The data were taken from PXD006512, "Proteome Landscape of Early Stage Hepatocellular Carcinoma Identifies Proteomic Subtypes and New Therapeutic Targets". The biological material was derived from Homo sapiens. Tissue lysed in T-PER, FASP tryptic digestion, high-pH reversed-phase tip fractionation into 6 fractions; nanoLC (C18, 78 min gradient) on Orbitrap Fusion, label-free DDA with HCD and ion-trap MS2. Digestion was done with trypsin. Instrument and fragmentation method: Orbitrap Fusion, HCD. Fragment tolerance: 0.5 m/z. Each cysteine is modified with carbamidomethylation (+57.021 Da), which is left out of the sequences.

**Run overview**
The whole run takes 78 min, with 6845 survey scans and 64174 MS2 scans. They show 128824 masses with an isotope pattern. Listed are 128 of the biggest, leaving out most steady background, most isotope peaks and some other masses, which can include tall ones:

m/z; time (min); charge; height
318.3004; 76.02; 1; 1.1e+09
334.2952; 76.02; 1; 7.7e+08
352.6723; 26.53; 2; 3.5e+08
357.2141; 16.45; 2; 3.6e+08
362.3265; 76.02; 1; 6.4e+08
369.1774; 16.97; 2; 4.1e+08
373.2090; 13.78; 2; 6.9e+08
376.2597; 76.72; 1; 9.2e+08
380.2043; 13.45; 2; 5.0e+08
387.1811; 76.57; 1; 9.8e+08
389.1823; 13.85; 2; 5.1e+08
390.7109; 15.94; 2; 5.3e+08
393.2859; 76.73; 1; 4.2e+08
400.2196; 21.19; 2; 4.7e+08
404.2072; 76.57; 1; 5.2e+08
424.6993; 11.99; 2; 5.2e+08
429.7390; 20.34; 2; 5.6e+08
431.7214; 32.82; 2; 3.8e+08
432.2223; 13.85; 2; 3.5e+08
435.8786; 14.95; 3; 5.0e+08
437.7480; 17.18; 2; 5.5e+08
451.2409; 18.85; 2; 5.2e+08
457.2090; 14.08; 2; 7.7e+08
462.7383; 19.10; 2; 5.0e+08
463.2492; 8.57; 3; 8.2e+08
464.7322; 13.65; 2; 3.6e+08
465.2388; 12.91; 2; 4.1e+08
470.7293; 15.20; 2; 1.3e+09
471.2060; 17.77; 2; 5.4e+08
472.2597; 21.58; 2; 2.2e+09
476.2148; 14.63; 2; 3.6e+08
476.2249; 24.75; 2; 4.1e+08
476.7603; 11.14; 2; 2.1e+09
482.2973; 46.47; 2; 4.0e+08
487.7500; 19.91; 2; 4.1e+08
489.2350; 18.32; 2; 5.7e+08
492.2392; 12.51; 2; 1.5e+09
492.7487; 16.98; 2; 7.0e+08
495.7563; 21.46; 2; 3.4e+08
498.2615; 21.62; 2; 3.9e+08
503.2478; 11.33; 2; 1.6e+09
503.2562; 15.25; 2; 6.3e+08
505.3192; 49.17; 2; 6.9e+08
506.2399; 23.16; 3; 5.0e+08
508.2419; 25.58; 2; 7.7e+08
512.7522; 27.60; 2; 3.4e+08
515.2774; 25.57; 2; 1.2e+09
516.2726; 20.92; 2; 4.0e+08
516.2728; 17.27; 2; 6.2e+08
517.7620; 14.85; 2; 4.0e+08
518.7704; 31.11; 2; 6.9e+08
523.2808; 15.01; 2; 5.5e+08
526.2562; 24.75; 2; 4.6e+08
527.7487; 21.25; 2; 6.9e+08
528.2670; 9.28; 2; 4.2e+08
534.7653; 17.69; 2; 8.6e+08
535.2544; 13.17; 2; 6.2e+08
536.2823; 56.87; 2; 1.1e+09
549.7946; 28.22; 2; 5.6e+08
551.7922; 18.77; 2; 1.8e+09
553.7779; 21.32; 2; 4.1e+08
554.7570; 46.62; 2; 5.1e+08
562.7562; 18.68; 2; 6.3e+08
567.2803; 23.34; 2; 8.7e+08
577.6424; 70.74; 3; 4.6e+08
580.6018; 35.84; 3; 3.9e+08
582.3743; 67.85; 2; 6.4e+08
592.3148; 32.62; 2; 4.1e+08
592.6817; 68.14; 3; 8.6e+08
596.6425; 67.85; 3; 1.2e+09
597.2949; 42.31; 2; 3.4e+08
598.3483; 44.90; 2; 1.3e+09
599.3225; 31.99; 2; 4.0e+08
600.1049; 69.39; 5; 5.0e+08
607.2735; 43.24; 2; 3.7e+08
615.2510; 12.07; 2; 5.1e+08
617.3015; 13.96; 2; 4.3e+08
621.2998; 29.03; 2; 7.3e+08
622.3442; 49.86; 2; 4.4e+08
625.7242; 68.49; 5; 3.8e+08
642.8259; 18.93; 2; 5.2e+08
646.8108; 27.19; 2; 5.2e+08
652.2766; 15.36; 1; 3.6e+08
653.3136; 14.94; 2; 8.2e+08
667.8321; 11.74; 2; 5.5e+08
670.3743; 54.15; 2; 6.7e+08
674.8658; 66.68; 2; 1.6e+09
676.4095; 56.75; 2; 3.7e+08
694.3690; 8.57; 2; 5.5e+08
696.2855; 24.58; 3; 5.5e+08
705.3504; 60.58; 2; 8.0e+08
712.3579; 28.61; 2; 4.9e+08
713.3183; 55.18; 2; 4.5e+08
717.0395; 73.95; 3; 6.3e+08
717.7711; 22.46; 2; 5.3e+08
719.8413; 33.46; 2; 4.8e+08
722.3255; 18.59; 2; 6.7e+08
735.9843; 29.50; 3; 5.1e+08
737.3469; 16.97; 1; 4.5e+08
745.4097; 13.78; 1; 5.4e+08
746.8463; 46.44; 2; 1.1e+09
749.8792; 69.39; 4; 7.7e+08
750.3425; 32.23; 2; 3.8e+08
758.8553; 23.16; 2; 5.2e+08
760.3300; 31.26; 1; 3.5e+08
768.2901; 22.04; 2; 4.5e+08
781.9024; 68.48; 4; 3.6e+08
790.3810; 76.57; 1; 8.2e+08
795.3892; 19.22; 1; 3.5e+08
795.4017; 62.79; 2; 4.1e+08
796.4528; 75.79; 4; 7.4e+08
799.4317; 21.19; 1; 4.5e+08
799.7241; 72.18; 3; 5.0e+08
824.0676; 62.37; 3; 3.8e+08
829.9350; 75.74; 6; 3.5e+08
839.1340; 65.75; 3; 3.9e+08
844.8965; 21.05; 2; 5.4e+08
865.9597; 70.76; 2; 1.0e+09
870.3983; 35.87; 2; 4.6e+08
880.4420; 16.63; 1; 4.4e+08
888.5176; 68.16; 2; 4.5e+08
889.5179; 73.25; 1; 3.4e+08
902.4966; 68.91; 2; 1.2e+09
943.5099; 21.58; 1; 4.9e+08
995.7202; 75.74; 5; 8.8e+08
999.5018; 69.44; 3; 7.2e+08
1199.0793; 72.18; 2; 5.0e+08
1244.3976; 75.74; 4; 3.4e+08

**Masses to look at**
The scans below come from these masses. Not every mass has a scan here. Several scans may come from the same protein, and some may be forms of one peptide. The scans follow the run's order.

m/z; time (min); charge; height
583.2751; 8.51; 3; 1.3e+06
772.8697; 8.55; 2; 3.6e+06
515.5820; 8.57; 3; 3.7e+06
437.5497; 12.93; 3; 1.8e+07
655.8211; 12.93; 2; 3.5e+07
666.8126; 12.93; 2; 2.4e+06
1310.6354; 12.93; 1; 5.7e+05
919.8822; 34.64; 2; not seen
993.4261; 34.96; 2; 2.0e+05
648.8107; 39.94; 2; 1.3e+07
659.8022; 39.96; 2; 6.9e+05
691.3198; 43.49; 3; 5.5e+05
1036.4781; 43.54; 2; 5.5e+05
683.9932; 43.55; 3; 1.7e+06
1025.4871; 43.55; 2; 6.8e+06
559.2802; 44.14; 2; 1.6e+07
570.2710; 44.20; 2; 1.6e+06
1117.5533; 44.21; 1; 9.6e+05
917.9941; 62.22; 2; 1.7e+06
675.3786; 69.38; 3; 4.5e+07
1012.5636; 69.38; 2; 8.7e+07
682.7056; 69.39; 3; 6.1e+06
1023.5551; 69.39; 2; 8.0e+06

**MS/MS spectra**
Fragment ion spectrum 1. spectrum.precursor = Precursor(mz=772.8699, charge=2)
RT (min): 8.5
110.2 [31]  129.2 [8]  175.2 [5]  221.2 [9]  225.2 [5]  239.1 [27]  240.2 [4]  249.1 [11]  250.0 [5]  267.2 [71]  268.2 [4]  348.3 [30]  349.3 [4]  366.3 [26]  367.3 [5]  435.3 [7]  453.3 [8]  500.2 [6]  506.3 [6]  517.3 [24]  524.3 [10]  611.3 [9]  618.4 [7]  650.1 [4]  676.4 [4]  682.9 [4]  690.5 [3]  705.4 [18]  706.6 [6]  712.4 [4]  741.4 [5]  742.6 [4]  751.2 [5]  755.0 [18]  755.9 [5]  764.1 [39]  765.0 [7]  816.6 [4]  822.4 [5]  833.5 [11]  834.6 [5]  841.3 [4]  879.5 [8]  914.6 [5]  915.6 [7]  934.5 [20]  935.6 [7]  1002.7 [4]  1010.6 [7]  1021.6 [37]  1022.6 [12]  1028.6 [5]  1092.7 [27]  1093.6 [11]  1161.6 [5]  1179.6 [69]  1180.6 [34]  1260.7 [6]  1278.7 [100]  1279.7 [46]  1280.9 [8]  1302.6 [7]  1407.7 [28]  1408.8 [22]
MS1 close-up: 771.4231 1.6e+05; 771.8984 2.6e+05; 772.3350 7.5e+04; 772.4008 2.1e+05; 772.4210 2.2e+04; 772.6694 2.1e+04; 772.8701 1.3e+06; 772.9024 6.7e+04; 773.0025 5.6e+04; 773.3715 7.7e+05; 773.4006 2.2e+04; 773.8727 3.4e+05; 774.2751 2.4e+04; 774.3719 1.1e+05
Matched peaks: y1 175.2 | y3 349.3 | y5 517.3 | y6 618.4 | y7 705.4 | y8 833.5 | y9 934.5 | y10 1021.6 | y11 1092.7 | y12 1179.6 | y13 1278.7 | y14 1407.7 | b2 267.2 | b3 366.3 | b4 453.3 | b5 524.3 | b6 611.3 | b7 712.4 | b10 1028.6 | y5-NH3 500.2 | y12-H2O 1161.6 | y13-H2O 1260.7 | b2-H2O 249.1 | b3-H2O 348.3 | b4-H2O 435.3 | b5-H2O 506.3 | b8-H2O 822.4 | b10-H2O 1010.6 | a2 239.1 | precursor-H2O++ 764.1 | b3 13C 367.3 | y7 13C 706.6 | y8 13C 834.6 | y9 13C 935.6 | y10 13C 1022.6 | y11 13C 1093.6 | y12 13C 1180.6 | y13 13C 1279.7 | y14 13C 1408.8
Match: HEVSASTQSTPASSR - 99%
Source protein: Spectrin beta chain, non-erythrocytic 1 (SPTBN1, Q01082)

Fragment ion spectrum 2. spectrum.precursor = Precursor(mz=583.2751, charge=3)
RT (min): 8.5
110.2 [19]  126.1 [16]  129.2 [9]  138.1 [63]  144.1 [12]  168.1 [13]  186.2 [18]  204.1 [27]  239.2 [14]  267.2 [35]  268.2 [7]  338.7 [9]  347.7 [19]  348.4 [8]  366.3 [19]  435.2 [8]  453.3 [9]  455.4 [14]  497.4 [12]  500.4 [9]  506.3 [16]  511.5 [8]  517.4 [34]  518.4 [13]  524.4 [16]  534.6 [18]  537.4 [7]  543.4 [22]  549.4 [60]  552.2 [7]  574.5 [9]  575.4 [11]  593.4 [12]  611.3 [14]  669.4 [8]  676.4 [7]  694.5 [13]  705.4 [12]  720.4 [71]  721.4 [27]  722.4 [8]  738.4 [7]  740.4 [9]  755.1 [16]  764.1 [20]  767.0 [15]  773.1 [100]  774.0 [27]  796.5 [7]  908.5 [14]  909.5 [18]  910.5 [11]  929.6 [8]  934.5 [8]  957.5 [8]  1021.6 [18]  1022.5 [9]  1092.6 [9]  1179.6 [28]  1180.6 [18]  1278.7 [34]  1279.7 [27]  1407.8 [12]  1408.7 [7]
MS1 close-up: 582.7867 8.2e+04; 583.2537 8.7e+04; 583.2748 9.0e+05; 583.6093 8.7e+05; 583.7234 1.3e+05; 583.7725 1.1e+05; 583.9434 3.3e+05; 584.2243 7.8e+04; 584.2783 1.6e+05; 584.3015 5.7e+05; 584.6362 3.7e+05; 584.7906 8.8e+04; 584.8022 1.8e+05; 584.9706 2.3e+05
Matched peaks: y3 552.2 | y5 720.4 | y7 908.5 | b2 267.2 | b3 366.3 | b4 453.3 | b5 524.4 | b6 611.3 | y11-NH3 1278.7 | b4-H2O 435.2 | b6-H2O 593.4 | b7-H2O++ 347.7 | b9-H2O 909.5 | a2 239.2 | imm(H) 110.2 | y5 13C 721.4 | b9-H2O 13C 910.5 | y11-NH3 13C 1279.7
Match: HEVSASTQSTPAS[HexNAc]SR - 45%; HEVSASTQSTPASS[HexNAc]R - 40%; none of these - 15%
Source protein: Spectrin beta chain, non-erythrocytic 1 (SPTBN1, Q01082)

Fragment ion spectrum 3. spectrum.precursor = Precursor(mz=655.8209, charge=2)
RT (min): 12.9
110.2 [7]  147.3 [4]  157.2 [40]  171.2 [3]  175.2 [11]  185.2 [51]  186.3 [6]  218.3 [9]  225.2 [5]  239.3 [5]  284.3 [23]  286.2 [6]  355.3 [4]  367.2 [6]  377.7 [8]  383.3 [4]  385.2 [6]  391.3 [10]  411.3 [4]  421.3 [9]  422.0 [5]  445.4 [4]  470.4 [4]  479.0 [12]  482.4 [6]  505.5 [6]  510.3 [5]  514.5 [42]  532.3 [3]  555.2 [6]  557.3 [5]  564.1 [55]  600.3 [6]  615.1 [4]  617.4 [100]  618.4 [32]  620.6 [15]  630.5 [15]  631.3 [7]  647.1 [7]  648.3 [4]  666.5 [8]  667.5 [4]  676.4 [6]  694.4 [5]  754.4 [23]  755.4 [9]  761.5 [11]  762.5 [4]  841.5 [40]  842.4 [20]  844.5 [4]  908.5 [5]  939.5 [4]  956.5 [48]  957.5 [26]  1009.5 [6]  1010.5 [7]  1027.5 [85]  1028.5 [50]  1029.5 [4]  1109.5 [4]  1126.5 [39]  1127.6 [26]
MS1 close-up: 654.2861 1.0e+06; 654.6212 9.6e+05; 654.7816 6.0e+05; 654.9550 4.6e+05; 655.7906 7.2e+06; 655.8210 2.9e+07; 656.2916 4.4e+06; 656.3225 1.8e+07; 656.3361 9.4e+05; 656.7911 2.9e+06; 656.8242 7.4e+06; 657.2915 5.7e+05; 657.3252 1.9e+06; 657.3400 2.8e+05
Matched peaks: y1 175.2 | y3 391.3 | y5 617.4 | y6 754.4 | y6++ 377.7 | y7 841.5 | y7++ 421.3 | y8 956.5 | y8++ 479.0 | y9 1027.5 | y9++ 514.5 | y10 1126.5 | y10++ 564.1 | y11++ 620.6 | b2 185.2 | b3 284.3 | b4 355.3 | b5 470.4 | b6 557.3 | b7 694.4 | y2-H2O 286.2 | y5-NH3 600.3 | y8-NH3 939.5 | y9-H2O 1009.5 | y9-NH3 1010.5 | y10-NH3 1109.5 | b7-H2O 676.4 | a7 666.5 | a2 or y1-H2O 157.2 | imm(H) 110.2 | y5 13C 618.4 | y6 13C 755.4 | y7 13C 842.4 | y8 13C 957.5 | y9 13C 1028.5 | y10 13C 1127.6
Match: ALVADSHPESER - 99%
Source protein: Spectrin beta chain, non-erythrocytic 1 (SPTBN1, Q01082)

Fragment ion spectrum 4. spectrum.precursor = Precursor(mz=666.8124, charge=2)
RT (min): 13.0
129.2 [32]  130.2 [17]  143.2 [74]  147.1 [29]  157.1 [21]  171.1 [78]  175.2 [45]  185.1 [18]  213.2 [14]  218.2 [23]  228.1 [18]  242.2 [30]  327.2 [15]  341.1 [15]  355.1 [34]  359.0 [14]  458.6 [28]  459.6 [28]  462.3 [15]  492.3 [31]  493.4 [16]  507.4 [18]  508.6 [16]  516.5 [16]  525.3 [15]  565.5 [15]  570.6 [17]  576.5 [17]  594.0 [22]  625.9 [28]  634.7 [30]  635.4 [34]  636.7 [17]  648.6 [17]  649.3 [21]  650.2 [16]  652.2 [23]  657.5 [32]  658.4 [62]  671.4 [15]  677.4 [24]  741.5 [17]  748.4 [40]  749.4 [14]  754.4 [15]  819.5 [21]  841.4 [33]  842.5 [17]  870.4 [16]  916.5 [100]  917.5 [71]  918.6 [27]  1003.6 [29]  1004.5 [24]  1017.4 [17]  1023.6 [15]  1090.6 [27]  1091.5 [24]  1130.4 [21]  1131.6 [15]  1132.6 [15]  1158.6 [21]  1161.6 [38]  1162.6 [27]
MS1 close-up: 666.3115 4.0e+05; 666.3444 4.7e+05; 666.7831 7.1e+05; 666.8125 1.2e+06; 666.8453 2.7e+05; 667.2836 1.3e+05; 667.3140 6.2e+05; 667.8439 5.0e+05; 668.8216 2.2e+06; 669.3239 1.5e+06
Relative to scan 3, this peptide measures about 21.98 Da heavier. Shared peaks include that scan's b2, b4, y1, y6 and y7. Shifted by that mass, divided by the ion's charge: scan 3's b5 to 492.3, y9++ to 525.3.
Matched peaks: y1 175.2 | y6 754.4 | y7 841.4 | y9++ 525.3 | b2 185.1 | b4 355.1 | b5 492.3 | b11 1158.6 | a4 327.2 | a2 or y1-H2O 157.1 | precursor-H2O++ 657.5 | y7 13C 842.5
Match: ALVADSHPESER with a sodium ion in place of a proton (+21.982 Da) (unlocalised) - 90%
Source protein: Spectrin beta chain, non-erythrocytic 1 (SPTBN1, Q01082)

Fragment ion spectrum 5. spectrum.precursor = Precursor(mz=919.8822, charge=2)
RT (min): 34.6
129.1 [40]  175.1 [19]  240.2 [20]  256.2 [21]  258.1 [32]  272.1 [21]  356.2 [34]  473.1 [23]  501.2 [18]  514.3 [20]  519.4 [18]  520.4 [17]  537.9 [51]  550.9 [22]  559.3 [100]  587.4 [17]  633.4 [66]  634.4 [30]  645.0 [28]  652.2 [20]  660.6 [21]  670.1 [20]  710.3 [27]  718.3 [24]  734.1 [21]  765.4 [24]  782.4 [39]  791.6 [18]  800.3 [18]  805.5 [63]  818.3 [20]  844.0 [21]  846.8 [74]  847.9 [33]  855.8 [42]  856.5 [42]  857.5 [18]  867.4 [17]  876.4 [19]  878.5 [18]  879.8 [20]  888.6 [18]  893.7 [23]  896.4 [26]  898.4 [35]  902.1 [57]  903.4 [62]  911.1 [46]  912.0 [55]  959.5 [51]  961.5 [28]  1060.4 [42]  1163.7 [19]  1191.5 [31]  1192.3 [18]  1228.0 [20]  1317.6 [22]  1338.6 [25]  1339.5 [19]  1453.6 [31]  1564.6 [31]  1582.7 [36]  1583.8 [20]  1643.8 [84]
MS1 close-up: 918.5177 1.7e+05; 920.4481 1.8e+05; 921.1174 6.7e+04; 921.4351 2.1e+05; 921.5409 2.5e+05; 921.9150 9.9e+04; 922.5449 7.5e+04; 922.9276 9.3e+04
Matched peaks: y4 519.4 | y8 959.5 | y9 1060.4 | y10 1191.5 | y11 1338.6 | y11++ 670.1 | y12 1453.6 | y13 1582.7 | y14++ 855.8 | b4 501.2 | b13++ 782.4 | y1-H2O 129.1 | y6-NH3 710.3 | y10-H2O++ 587.4 | b2-NH3 240.2 | y12-H2O++ or b12++ 718.3 | precursor-H2O++ 911.1 | y10 13C 1192.3 | y11 13C 1339.5 | y13 13C 1583.8
Match: KQEDFMTTMDANEEK plus a sodium ion in place of a proton (+21.982 Da), site not determined - 90%
Source protein: Spectrin beta chain, non-erythrocytic 1 (SPTBN1, Q01082)

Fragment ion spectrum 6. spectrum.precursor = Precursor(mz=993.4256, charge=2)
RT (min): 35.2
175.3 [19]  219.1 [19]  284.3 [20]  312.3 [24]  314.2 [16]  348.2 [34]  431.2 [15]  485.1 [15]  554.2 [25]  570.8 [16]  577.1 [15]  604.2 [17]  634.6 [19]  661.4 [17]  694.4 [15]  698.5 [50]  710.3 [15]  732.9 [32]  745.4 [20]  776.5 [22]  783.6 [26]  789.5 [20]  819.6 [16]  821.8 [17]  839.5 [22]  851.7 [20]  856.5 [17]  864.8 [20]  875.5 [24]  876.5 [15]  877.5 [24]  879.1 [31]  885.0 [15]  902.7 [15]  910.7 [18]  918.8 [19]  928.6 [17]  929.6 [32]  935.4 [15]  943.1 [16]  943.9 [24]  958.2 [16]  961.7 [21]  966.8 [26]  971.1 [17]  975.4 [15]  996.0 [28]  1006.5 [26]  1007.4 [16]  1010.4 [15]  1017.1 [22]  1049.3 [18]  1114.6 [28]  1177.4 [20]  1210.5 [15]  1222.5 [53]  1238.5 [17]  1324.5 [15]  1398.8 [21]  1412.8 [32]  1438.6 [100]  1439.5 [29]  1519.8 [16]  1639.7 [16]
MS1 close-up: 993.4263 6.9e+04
Matched peaks: y5 604.2 | y6 661.4 | y8 875.5 | y9 1006.5 | y11 1222.5 | y13 1438.6 | b2 219.1 | b3 348.2 | b11 1210.5 | b4-H2O 431.2 | y8 13C 876.5 | y9 13C 1007.4 | y13 13C 1439.5
Match: M[Oxidation]AETVDTSEMVN[Deamidated]GATEQR - 99%
Source protein: Spectrin beta chain, non-erythrocytic 1 (SPTBN1, Q01082)

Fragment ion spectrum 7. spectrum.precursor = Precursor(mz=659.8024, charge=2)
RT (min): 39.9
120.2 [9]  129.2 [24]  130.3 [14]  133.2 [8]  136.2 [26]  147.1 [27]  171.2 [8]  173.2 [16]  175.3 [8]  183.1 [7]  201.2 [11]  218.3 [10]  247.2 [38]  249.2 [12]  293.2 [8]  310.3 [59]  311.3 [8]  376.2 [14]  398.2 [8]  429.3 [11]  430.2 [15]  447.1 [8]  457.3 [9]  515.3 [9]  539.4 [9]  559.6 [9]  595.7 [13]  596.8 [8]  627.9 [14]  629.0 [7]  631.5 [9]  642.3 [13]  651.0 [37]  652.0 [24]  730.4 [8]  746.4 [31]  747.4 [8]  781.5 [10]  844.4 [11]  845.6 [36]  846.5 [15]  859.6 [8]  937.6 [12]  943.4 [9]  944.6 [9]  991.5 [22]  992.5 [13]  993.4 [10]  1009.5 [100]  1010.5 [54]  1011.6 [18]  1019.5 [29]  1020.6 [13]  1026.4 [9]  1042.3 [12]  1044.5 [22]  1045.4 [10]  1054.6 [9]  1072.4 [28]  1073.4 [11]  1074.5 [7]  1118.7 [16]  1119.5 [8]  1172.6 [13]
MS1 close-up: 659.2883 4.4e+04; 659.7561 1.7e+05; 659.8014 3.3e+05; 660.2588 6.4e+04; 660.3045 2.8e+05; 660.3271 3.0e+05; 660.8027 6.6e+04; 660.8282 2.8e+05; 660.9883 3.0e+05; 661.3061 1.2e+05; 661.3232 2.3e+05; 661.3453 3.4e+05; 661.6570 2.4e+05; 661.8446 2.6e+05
Matched peaks: none made
Match: none found

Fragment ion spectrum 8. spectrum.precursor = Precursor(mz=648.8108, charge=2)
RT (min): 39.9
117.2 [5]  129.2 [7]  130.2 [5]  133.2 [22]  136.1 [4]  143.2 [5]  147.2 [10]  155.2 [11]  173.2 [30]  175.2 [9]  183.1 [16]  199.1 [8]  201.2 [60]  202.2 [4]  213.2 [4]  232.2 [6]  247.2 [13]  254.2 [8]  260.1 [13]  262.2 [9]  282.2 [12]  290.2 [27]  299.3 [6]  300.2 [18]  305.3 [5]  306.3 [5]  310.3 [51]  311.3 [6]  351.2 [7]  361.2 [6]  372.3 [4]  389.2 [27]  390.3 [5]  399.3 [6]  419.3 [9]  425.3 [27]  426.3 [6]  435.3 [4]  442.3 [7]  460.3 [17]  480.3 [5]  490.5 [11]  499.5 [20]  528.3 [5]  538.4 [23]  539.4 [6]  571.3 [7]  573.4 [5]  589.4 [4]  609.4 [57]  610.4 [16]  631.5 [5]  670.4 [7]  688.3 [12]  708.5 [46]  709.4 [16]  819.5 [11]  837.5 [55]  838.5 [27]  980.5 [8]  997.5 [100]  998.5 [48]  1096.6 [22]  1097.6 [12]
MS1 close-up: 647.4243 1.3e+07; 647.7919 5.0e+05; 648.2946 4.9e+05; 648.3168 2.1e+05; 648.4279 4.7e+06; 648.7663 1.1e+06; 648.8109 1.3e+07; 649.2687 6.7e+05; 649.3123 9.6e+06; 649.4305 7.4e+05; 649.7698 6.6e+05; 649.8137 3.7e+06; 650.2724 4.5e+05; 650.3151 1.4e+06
Matched peaks: y1 147.2 | y2 310.3 | y3 425.3 | y4 538.4 | y5 609.4 | y5++ 305.3 | y6 708.5 | y7 837.5 | y7++ 419.3 | y8 997.5 | y8++ 499.5 | y9 1096.6 | b2 201.2 | b3 300.2 | b4 460.3 | b5 589.4 | b6 688.3 | y1-H2O 129.2 | y7-H2O 819.5 | y8-NH3 980.5 | y8-H2O++ 490.5 | b2-H2O 183.1 | b3-H2O 282.2 | b4-H2O 442.3 | b5-H2O 571.3 | b6-H2O 670.4 | a2 173.2 | imm(Y) 136.1 | y3 13C 426.3 | y4 13C 539.4 | y5 13C 610.4 | y6 13C 709.4 | y7 13C 838.5 | y8 13C 998.5 | y9 13C 1097.6
Match: EAVCEVALDYK - 99%
Source protein: Spectrin beta chain, non-erythrocytic 1 (SPTBN1, Q01082)

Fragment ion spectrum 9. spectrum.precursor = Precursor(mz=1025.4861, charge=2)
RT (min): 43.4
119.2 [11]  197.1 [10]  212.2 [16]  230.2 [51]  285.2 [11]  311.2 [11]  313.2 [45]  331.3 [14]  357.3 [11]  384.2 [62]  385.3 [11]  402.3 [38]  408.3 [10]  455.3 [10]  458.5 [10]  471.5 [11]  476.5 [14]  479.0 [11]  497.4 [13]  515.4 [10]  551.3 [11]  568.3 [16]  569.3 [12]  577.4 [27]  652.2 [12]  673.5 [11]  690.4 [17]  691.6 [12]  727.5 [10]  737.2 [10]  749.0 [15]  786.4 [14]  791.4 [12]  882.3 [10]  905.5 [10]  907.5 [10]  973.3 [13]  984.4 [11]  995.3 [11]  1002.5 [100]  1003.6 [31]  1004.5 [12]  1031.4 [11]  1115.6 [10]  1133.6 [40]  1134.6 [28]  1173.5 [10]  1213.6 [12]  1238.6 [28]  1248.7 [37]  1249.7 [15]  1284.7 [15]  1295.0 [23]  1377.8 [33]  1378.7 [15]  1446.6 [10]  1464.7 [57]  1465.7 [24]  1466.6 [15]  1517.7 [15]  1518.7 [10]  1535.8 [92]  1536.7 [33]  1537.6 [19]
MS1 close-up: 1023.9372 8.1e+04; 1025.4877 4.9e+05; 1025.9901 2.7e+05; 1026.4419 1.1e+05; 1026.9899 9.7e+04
Matched peaks: y5 577.4 | y6 690.4 | y7 791.4 | y8 905.5 | y9 1002.5 | y10 1133.6 | y11 1248.7 | y12 1377.8 | y13 1464.7 | y14 1535.8 | b2 230.2 | b3 331.3 | b4 402.3 | b5 515.4 | b7 673.5 | y10-H2O 1115.6 | y14-H2O 1517.7 | b2-H2O 212.2 | b3-H2O 313.2 | b4-H2O 384.2 | b5-H2O 497.4 | b6-H2O 568.3 | y9 13C 1003.6 | y10 13C 1134.6 | y11 13C 1249.7 | y12 13C 1378.7 | y13 13C 1465.7 | y14 13C 1536.7
Match: TQTAIASEDMPNTLTEAEK - 99%
Source protein: Spectrin beta chain, non-erythrocytic 1 (SPTBN1, Q01082)

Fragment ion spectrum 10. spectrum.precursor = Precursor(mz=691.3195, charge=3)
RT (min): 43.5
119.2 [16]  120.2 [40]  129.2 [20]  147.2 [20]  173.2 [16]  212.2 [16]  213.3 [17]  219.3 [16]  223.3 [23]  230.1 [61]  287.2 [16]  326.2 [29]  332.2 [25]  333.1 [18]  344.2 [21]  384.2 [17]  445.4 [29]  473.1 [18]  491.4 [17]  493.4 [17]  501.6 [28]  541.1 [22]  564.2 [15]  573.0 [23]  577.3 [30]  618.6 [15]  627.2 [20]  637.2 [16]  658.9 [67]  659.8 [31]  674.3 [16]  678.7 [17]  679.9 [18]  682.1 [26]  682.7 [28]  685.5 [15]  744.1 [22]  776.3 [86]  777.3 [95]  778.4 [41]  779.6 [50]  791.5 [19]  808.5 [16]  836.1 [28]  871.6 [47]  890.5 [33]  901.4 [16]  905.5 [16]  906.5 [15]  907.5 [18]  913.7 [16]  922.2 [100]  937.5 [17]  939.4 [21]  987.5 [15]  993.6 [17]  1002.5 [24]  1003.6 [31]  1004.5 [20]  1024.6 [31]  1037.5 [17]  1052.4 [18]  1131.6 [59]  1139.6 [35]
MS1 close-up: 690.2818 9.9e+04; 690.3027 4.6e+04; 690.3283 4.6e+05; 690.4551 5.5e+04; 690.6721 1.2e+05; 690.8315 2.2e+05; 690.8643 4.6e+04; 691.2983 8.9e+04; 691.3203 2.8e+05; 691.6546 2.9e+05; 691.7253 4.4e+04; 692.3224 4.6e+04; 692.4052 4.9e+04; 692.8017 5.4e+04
Against scan 9, the neutral mass is about 21.98 Da heavier. Shared peaks include that scan's b2, y5, y7, y8 and y9.
Matched peaks: y1 147.2 | y5 577.3 | y7 791.5 | y8 905.5 | y9 1002.5 | y9++ 501.6 | y13++ 744.1 | y14++ 779.6 | y15++ 836.1 | y16++ 871.6 | y17++ 922.2 | b2 230.1 | b9 939.4 | y1-H2O 129.2 | b2-H2O 212.2 | b4-H2O 384.2 | b10-H2O 1052.4 | precursor-H2O+++ 685.5
Match: TQTAIASEDMPNTLTEAEK, carrying a sodium ion in place of a proton (+21.982 Da) at an undetermined site - 90%
Source protein: Spectrin beta chain, non-erythrocytic 1 (SPTBN1, Q01082)

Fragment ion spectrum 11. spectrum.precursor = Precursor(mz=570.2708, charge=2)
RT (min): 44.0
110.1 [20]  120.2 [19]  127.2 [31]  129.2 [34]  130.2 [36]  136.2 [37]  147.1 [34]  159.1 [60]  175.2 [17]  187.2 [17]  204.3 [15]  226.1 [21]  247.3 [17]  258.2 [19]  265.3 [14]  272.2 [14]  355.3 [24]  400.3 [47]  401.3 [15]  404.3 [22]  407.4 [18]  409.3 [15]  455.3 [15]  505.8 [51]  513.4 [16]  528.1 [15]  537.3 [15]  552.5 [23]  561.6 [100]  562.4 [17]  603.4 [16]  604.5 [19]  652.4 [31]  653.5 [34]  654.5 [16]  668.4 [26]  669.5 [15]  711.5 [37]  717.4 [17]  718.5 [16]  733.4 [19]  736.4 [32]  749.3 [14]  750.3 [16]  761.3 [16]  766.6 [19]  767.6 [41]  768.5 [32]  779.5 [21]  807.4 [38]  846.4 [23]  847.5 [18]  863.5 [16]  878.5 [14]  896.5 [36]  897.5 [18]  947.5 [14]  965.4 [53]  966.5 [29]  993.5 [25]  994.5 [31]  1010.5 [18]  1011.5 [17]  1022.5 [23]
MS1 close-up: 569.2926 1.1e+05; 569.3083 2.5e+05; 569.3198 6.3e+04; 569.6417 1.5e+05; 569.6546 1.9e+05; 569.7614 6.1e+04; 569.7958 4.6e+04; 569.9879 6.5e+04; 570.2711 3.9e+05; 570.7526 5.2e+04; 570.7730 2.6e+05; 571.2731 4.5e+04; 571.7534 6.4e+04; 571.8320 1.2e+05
Matched peaks: y1 147.1 | y3 404.3 | y5 668.4 | y6 767.6 | y7 896.5 | y8 1010.5 | y8++ 505.8 | b6 736.4 | b7 807.4 | b8 993.5 | y1-H2O 129.2 | y1-NH3 130.2 | y4-H2O 537.3 | y7-H2O 878.5 | b2-H2O 226.1 | b3-H2O 355.3 | b4-NH3 455.3 | precursor-H2O++ 561.6 | imm(W) 159.1 | y7 13C 897.5
Match: ENEVLEAWK, carrying a sodium ion in place of a proton (+21.982 Da) at an undetermined site - 90%
Source protein: Spectrin beta chain, non-erythrocytic 1 (SPTBN1, Q01082)

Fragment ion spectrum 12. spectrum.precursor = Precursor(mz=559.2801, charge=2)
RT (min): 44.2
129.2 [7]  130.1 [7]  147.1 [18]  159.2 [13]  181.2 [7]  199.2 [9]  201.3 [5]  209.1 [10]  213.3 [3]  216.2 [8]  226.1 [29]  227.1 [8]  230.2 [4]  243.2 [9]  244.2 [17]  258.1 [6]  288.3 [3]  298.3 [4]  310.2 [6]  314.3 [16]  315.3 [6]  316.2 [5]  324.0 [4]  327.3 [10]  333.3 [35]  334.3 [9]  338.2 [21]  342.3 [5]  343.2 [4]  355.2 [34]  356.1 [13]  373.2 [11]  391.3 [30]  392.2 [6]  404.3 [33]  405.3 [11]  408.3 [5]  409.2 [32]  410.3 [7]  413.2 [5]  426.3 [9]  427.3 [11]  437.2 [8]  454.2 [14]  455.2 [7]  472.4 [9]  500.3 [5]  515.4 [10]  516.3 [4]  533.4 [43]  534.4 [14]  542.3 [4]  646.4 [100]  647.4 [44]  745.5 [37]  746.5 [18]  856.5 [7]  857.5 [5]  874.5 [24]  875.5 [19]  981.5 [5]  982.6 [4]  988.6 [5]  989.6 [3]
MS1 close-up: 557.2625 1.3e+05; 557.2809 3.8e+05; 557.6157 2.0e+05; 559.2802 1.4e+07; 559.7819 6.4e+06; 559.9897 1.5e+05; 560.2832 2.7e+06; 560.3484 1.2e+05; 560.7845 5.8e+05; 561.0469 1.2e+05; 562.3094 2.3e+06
Against scan 11, this peptide measures about 21.98 Da lighter. Shared peaks include that scan's y1 and y3. Moved by the same mass: scan 11's y5 to 646.4, y6 to 745.5, y7 to 874.5, y8 to 988.6.
Matched peaks: y1 147.1 | y2 333.3 | y3 404.3 | y4 533.4 | y5 646.4 | y6 745.5 | y7 874.5 | y8 988.6 | b2 244.2 | b3 373.2 | b4 472.4 | y1-H2O 129.2 | y1-NH3 130.1 | y4-H2O 515.4 | y7-H2O 856.5 | b2-H2O 226.1 | b3-H2O 355.2 | b4-H2O 454.2 | a2 216.2 | imm(W) 159.2 | y3 13C 405.3 | y4 13C 534.4 | y5 13C 647.4 | y6 13C 746.5 | y8 13C 989.6
Match: ENEVLEAWK - 99%
Source protein: Spectrin beta chain, non-erythrocytic 1 (SPTBN1, Q01082)

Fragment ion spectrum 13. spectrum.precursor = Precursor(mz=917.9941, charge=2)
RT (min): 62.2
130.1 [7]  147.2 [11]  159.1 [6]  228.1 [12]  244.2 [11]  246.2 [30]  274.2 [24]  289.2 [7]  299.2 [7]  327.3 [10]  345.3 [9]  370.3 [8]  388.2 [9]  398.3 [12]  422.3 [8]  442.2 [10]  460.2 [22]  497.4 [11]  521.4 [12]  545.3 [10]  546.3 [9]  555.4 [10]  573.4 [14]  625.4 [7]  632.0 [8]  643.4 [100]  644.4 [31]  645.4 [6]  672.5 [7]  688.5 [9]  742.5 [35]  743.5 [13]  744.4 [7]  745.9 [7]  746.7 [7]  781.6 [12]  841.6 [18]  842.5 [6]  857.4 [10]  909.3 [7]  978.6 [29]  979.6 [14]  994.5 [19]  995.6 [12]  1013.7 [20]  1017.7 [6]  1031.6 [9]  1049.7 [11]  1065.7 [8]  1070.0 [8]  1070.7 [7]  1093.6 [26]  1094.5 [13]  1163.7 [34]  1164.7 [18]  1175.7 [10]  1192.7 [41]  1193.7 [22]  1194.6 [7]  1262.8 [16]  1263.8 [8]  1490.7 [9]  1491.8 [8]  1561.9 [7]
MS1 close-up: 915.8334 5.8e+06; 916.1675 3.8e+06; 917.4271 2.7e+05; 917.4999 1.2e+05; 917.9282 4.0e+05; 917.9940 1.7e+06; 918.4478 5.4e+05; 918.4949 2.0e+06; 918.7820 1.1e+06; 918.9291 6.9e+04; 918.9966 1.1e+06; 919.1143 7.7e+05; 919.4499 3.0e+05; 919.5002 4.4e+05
Matched peaks: y1 147.2 | y2 246.2 | y3 345.3 | y6 546.3 | y7 643.4 | y8 742.5 | y9 841.6 | y10 978.6 | y11 1049.7 | y12 1163.7 | y13 1262.8 | y13++ 632.0 | y14++ 688.5 | y16 1561.9 | y16++ 781.6 | b2 274.2 | b4 460.2 | b5 573.4 | b6 672.5 | b8 857.4 | b9 994.5 | b10 1093.6 | b11 1192.7 | b15 1490.7 | y1-NH3 130.1 | y2-H2O 228.1 | y7-H2O 625.4 | y11-H2O 1031.6 | b4-H2O 442.2 | b5-H2O 555.4 | b11-NH3 1175.7 | a5 545.3 | a10 1065.7 | y3-H2O or b3-H2O 327.3 | imm(W) 159.1 | y7 13C 644.4 | y8 13C 743.5 | y9 13C 842.5 | y10 13C 979.6 | b9 13C 995.6 | b10 13C 1094.5 | y12 13C 1164.7 | b11 13C 1193.7 | y13 13C 1263.8 | b15 13C 1491.8
Match: SWADLVNAHVVPGSGVVK - 99%
Source protein: Uridine 5'-monophosphate synthase (UMPS, P11172)

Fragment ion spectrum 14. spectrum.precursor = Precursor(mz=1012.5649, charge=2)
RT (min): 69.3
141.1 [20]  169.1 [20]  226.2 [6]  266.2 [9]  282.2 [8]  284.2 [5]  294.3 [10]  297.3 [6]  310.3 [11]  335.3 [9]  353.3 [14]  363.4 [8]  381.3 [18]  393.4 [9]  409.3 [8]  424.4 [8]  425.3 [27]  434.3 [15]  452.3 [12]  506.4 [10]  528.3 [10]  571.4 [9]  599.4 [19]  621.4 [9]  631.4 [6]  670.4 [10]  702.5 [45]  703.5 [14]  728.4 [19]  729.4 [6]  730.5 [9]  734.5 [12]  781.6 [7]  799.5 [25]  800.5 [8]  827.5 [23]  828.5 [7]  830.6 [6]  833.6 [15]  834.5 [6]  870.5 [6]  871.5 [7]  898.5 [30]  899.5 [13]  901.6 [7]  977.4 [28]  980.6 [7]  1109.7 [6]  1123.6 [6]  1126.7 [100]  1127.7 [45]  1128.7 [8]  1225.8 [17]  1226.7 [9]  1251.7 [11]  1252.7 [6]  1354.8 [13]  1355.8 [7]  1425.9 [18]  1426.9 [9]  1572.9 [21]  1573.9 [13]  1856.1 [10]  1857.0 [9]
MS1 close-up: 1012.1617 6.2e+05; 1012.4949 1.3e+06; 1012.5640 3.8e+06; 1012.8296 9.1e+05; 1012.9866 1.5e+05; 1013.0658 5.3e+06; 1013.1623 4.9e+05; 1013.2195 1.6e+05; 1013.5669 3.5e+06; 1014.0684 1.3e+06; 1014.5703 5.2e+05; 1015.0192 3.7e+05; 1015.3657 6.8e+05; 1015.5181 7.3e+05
Matched peaks: y2 294.3 | y3 393.4 | y4 506.4 | y6 702.5 | y7 830.6 | y8 901.6 | y10 1126.7 | y11 1225.8 | y12 1354.8 | y13 1425.9 | y14 1572.9 | y17 1856.1 | y18++ 977.4 | b2 169.1 | b3 266.2 | b4 353.3 | b5 452.3 | b6 599.4 | b7 670.4 | b8 799.5 | b9 898.5 | b11 1123.6 | y10-NH3 1109.7 | y15-H2O++ 827.5 | b4-H2O 335.3 | b5-H2O 434.3 | b8-H2O 781.6 | a2 141.1 | a5 424.4 | a6 571.4 | a9 870.5 | y6 13C 703.5 | b8 13C 800.5 | b9 13C 899.5 | y10 13C 1127.7 | y11 13C 1226.7 | y12 13C 1355.8 | y13 13C 1426.9 | y14 13C 1573.9 | y17 13C 1857.0
Match: APPSVFAEVPQAQPVLVFK - 99%
Source protein: Aspartate aminotransferase, cytoplasmic (GOT1, P17174)

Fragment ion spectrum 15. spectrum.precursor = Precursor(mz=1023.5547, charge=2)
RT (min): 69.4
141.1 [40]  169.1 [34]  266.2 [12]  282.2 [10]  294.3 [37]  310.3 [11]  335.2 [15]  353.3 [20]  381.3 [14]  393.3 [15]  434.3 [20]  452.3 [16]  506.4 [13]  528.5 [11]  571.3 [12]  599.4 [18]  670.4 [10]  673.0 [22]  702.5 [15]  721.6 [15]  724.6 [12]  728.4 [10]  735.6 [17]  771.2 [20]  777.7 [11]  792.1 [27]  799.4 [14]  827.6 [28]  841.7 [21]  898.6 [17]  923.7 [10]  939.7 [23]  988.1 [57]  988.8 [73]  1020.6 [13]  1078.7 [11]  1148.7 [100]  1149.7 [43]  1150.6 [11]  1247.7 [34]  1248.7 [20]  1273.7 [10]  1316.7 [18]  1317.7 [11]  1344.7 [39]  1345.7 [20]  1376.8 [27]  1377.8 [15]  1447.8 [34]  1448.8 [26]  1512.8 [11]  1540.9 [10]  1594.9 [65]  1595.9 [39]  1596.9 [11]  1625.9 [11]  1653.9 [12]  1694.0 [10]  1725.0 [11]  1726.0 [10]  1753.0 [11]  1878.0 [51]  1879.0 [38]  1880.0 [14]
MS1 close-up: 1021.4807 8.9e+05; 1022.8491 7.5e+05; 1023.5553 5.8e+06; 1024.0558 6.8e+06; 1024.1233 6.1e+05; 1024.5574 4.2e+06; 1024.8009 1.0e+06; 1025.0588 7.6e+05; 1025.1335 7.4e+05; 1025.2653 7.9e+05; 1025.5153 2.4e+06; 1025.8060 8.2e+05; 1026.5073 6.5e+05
Matched peaks: none made
Match: no reliable match

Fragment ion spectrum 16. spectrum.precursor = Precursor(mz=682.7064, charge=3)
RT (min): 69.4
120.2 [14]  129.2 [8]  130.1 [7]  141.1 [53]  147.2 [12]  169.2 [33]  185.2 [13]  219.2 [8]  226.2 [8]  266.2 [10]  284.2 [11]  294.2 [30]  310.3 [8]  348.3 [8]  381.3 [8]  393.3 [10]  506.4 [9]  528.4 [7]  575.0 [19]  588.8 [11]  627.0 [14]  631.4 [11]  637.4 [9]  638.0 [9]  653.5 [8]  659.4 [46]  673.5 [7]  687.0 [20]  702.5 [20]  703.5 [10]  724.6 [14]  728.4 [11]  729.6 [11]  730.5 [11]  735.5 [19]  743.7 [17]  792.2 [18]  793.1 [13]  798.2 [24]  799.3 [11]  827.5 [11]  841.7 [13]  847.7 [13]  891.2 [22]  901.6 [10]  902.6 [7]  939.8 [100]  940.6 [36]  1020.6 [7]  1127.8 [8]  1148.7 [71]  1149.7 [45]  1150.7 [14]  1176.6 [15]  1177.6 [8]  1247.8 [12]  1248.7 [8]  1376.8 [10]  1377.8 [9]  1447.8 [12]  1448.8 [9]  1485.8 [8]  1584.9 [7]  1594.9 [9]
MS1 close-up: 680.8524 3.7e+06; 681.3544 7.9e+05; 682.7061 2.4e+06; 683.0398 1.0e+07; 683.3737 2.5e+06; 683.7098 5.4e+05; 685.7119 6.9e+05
Matched peaks: none made
Match: unknown

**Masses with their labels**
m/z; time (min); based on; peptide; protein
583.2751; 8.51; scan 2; HEVSASTQSTPAS[HexNAc]SR (site uncertain); SPTBN1
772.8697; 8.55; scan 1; HEVSASTQSTPASSR; SPTBN1
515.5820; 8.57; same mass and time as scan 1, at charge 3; HEVSASTQSTPASSR; SPTBN1
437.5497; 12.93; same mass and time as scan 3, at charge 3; ALVADSHPESER; SPTBN1
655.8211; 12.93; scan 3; ALVADSHPESER; SPTBN1
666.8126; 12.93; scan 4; ALVADSHPESER, carrying a sodium ion in place of a proton (+21.982 Da) at an undetermined site; SPTBN1
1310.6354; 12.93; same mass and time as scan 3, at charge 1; ALVADSHPESER; SPTBN1
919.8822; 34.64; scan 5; KQEDFMTTMDANEEK and a sodium ion in place of a proton (+21.982 Da), position not fixed by the fragments; SPTBN1
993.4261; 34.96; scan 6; M[Oxidation]AETVDTSEMVN[Deamidated]GATEQR; SPTBN1
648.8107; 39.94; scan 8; EAVCEVALDYK; SPTBN1
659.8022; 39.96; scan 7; not assigned; -
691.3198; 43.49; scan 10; TQTAIASEDMPNTLTEAEK plus a sodium ion in place of a proton (+21.982 Da), site not determined; SPTBN1
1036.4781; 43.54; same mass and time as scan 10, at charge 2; TQTAIASEDMPNTLTEAEK with a sodium ion in place of a proton (+21.982 Da); the site is not settled; SPTBN1
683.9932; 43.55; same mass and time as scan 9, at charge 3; TQTAIASEDMPNTLTEAEK; SPTBN1
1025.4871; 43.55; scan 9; TQTAIASEDMPNTLTEAEK; SPTBN1
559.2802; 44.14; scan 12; ENEVLEAWK; SPTBN1
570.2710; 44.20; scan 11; ENEVLEAWK and a sodium ion in place of a proton (+21.982 Da), position not fixed by the fragments; SPTBN1
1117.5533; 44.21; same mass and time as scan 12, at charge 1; ENEVLEAWK; SPTBN1
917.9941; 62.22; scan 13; SWADLVNAHVVPGSGVVK; UMPS
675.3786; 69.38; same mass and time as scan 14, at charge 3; APPSVFAEVPQAQPVLVFK; GOT1
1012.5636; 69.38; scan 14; APPSVFAEVPQAQPVLVFK; GOT1
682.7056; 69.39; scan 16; not assigned; -
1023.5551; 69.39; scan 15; not assigned; -

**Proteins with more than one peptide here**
- Scans 1, 2, 3, 4, 5, 6, 8, 9, 10, 11 and 12: 7 peptides of Spectrin beta chain, non-erythrocytic 1 (SPTBN1, Q01082). These scans cover residues 1081-1099, 1210-1224, 1657-1668, 1886-1894, 2141-2158, 2259-2269 and 2311-2325 of its 2364 residues.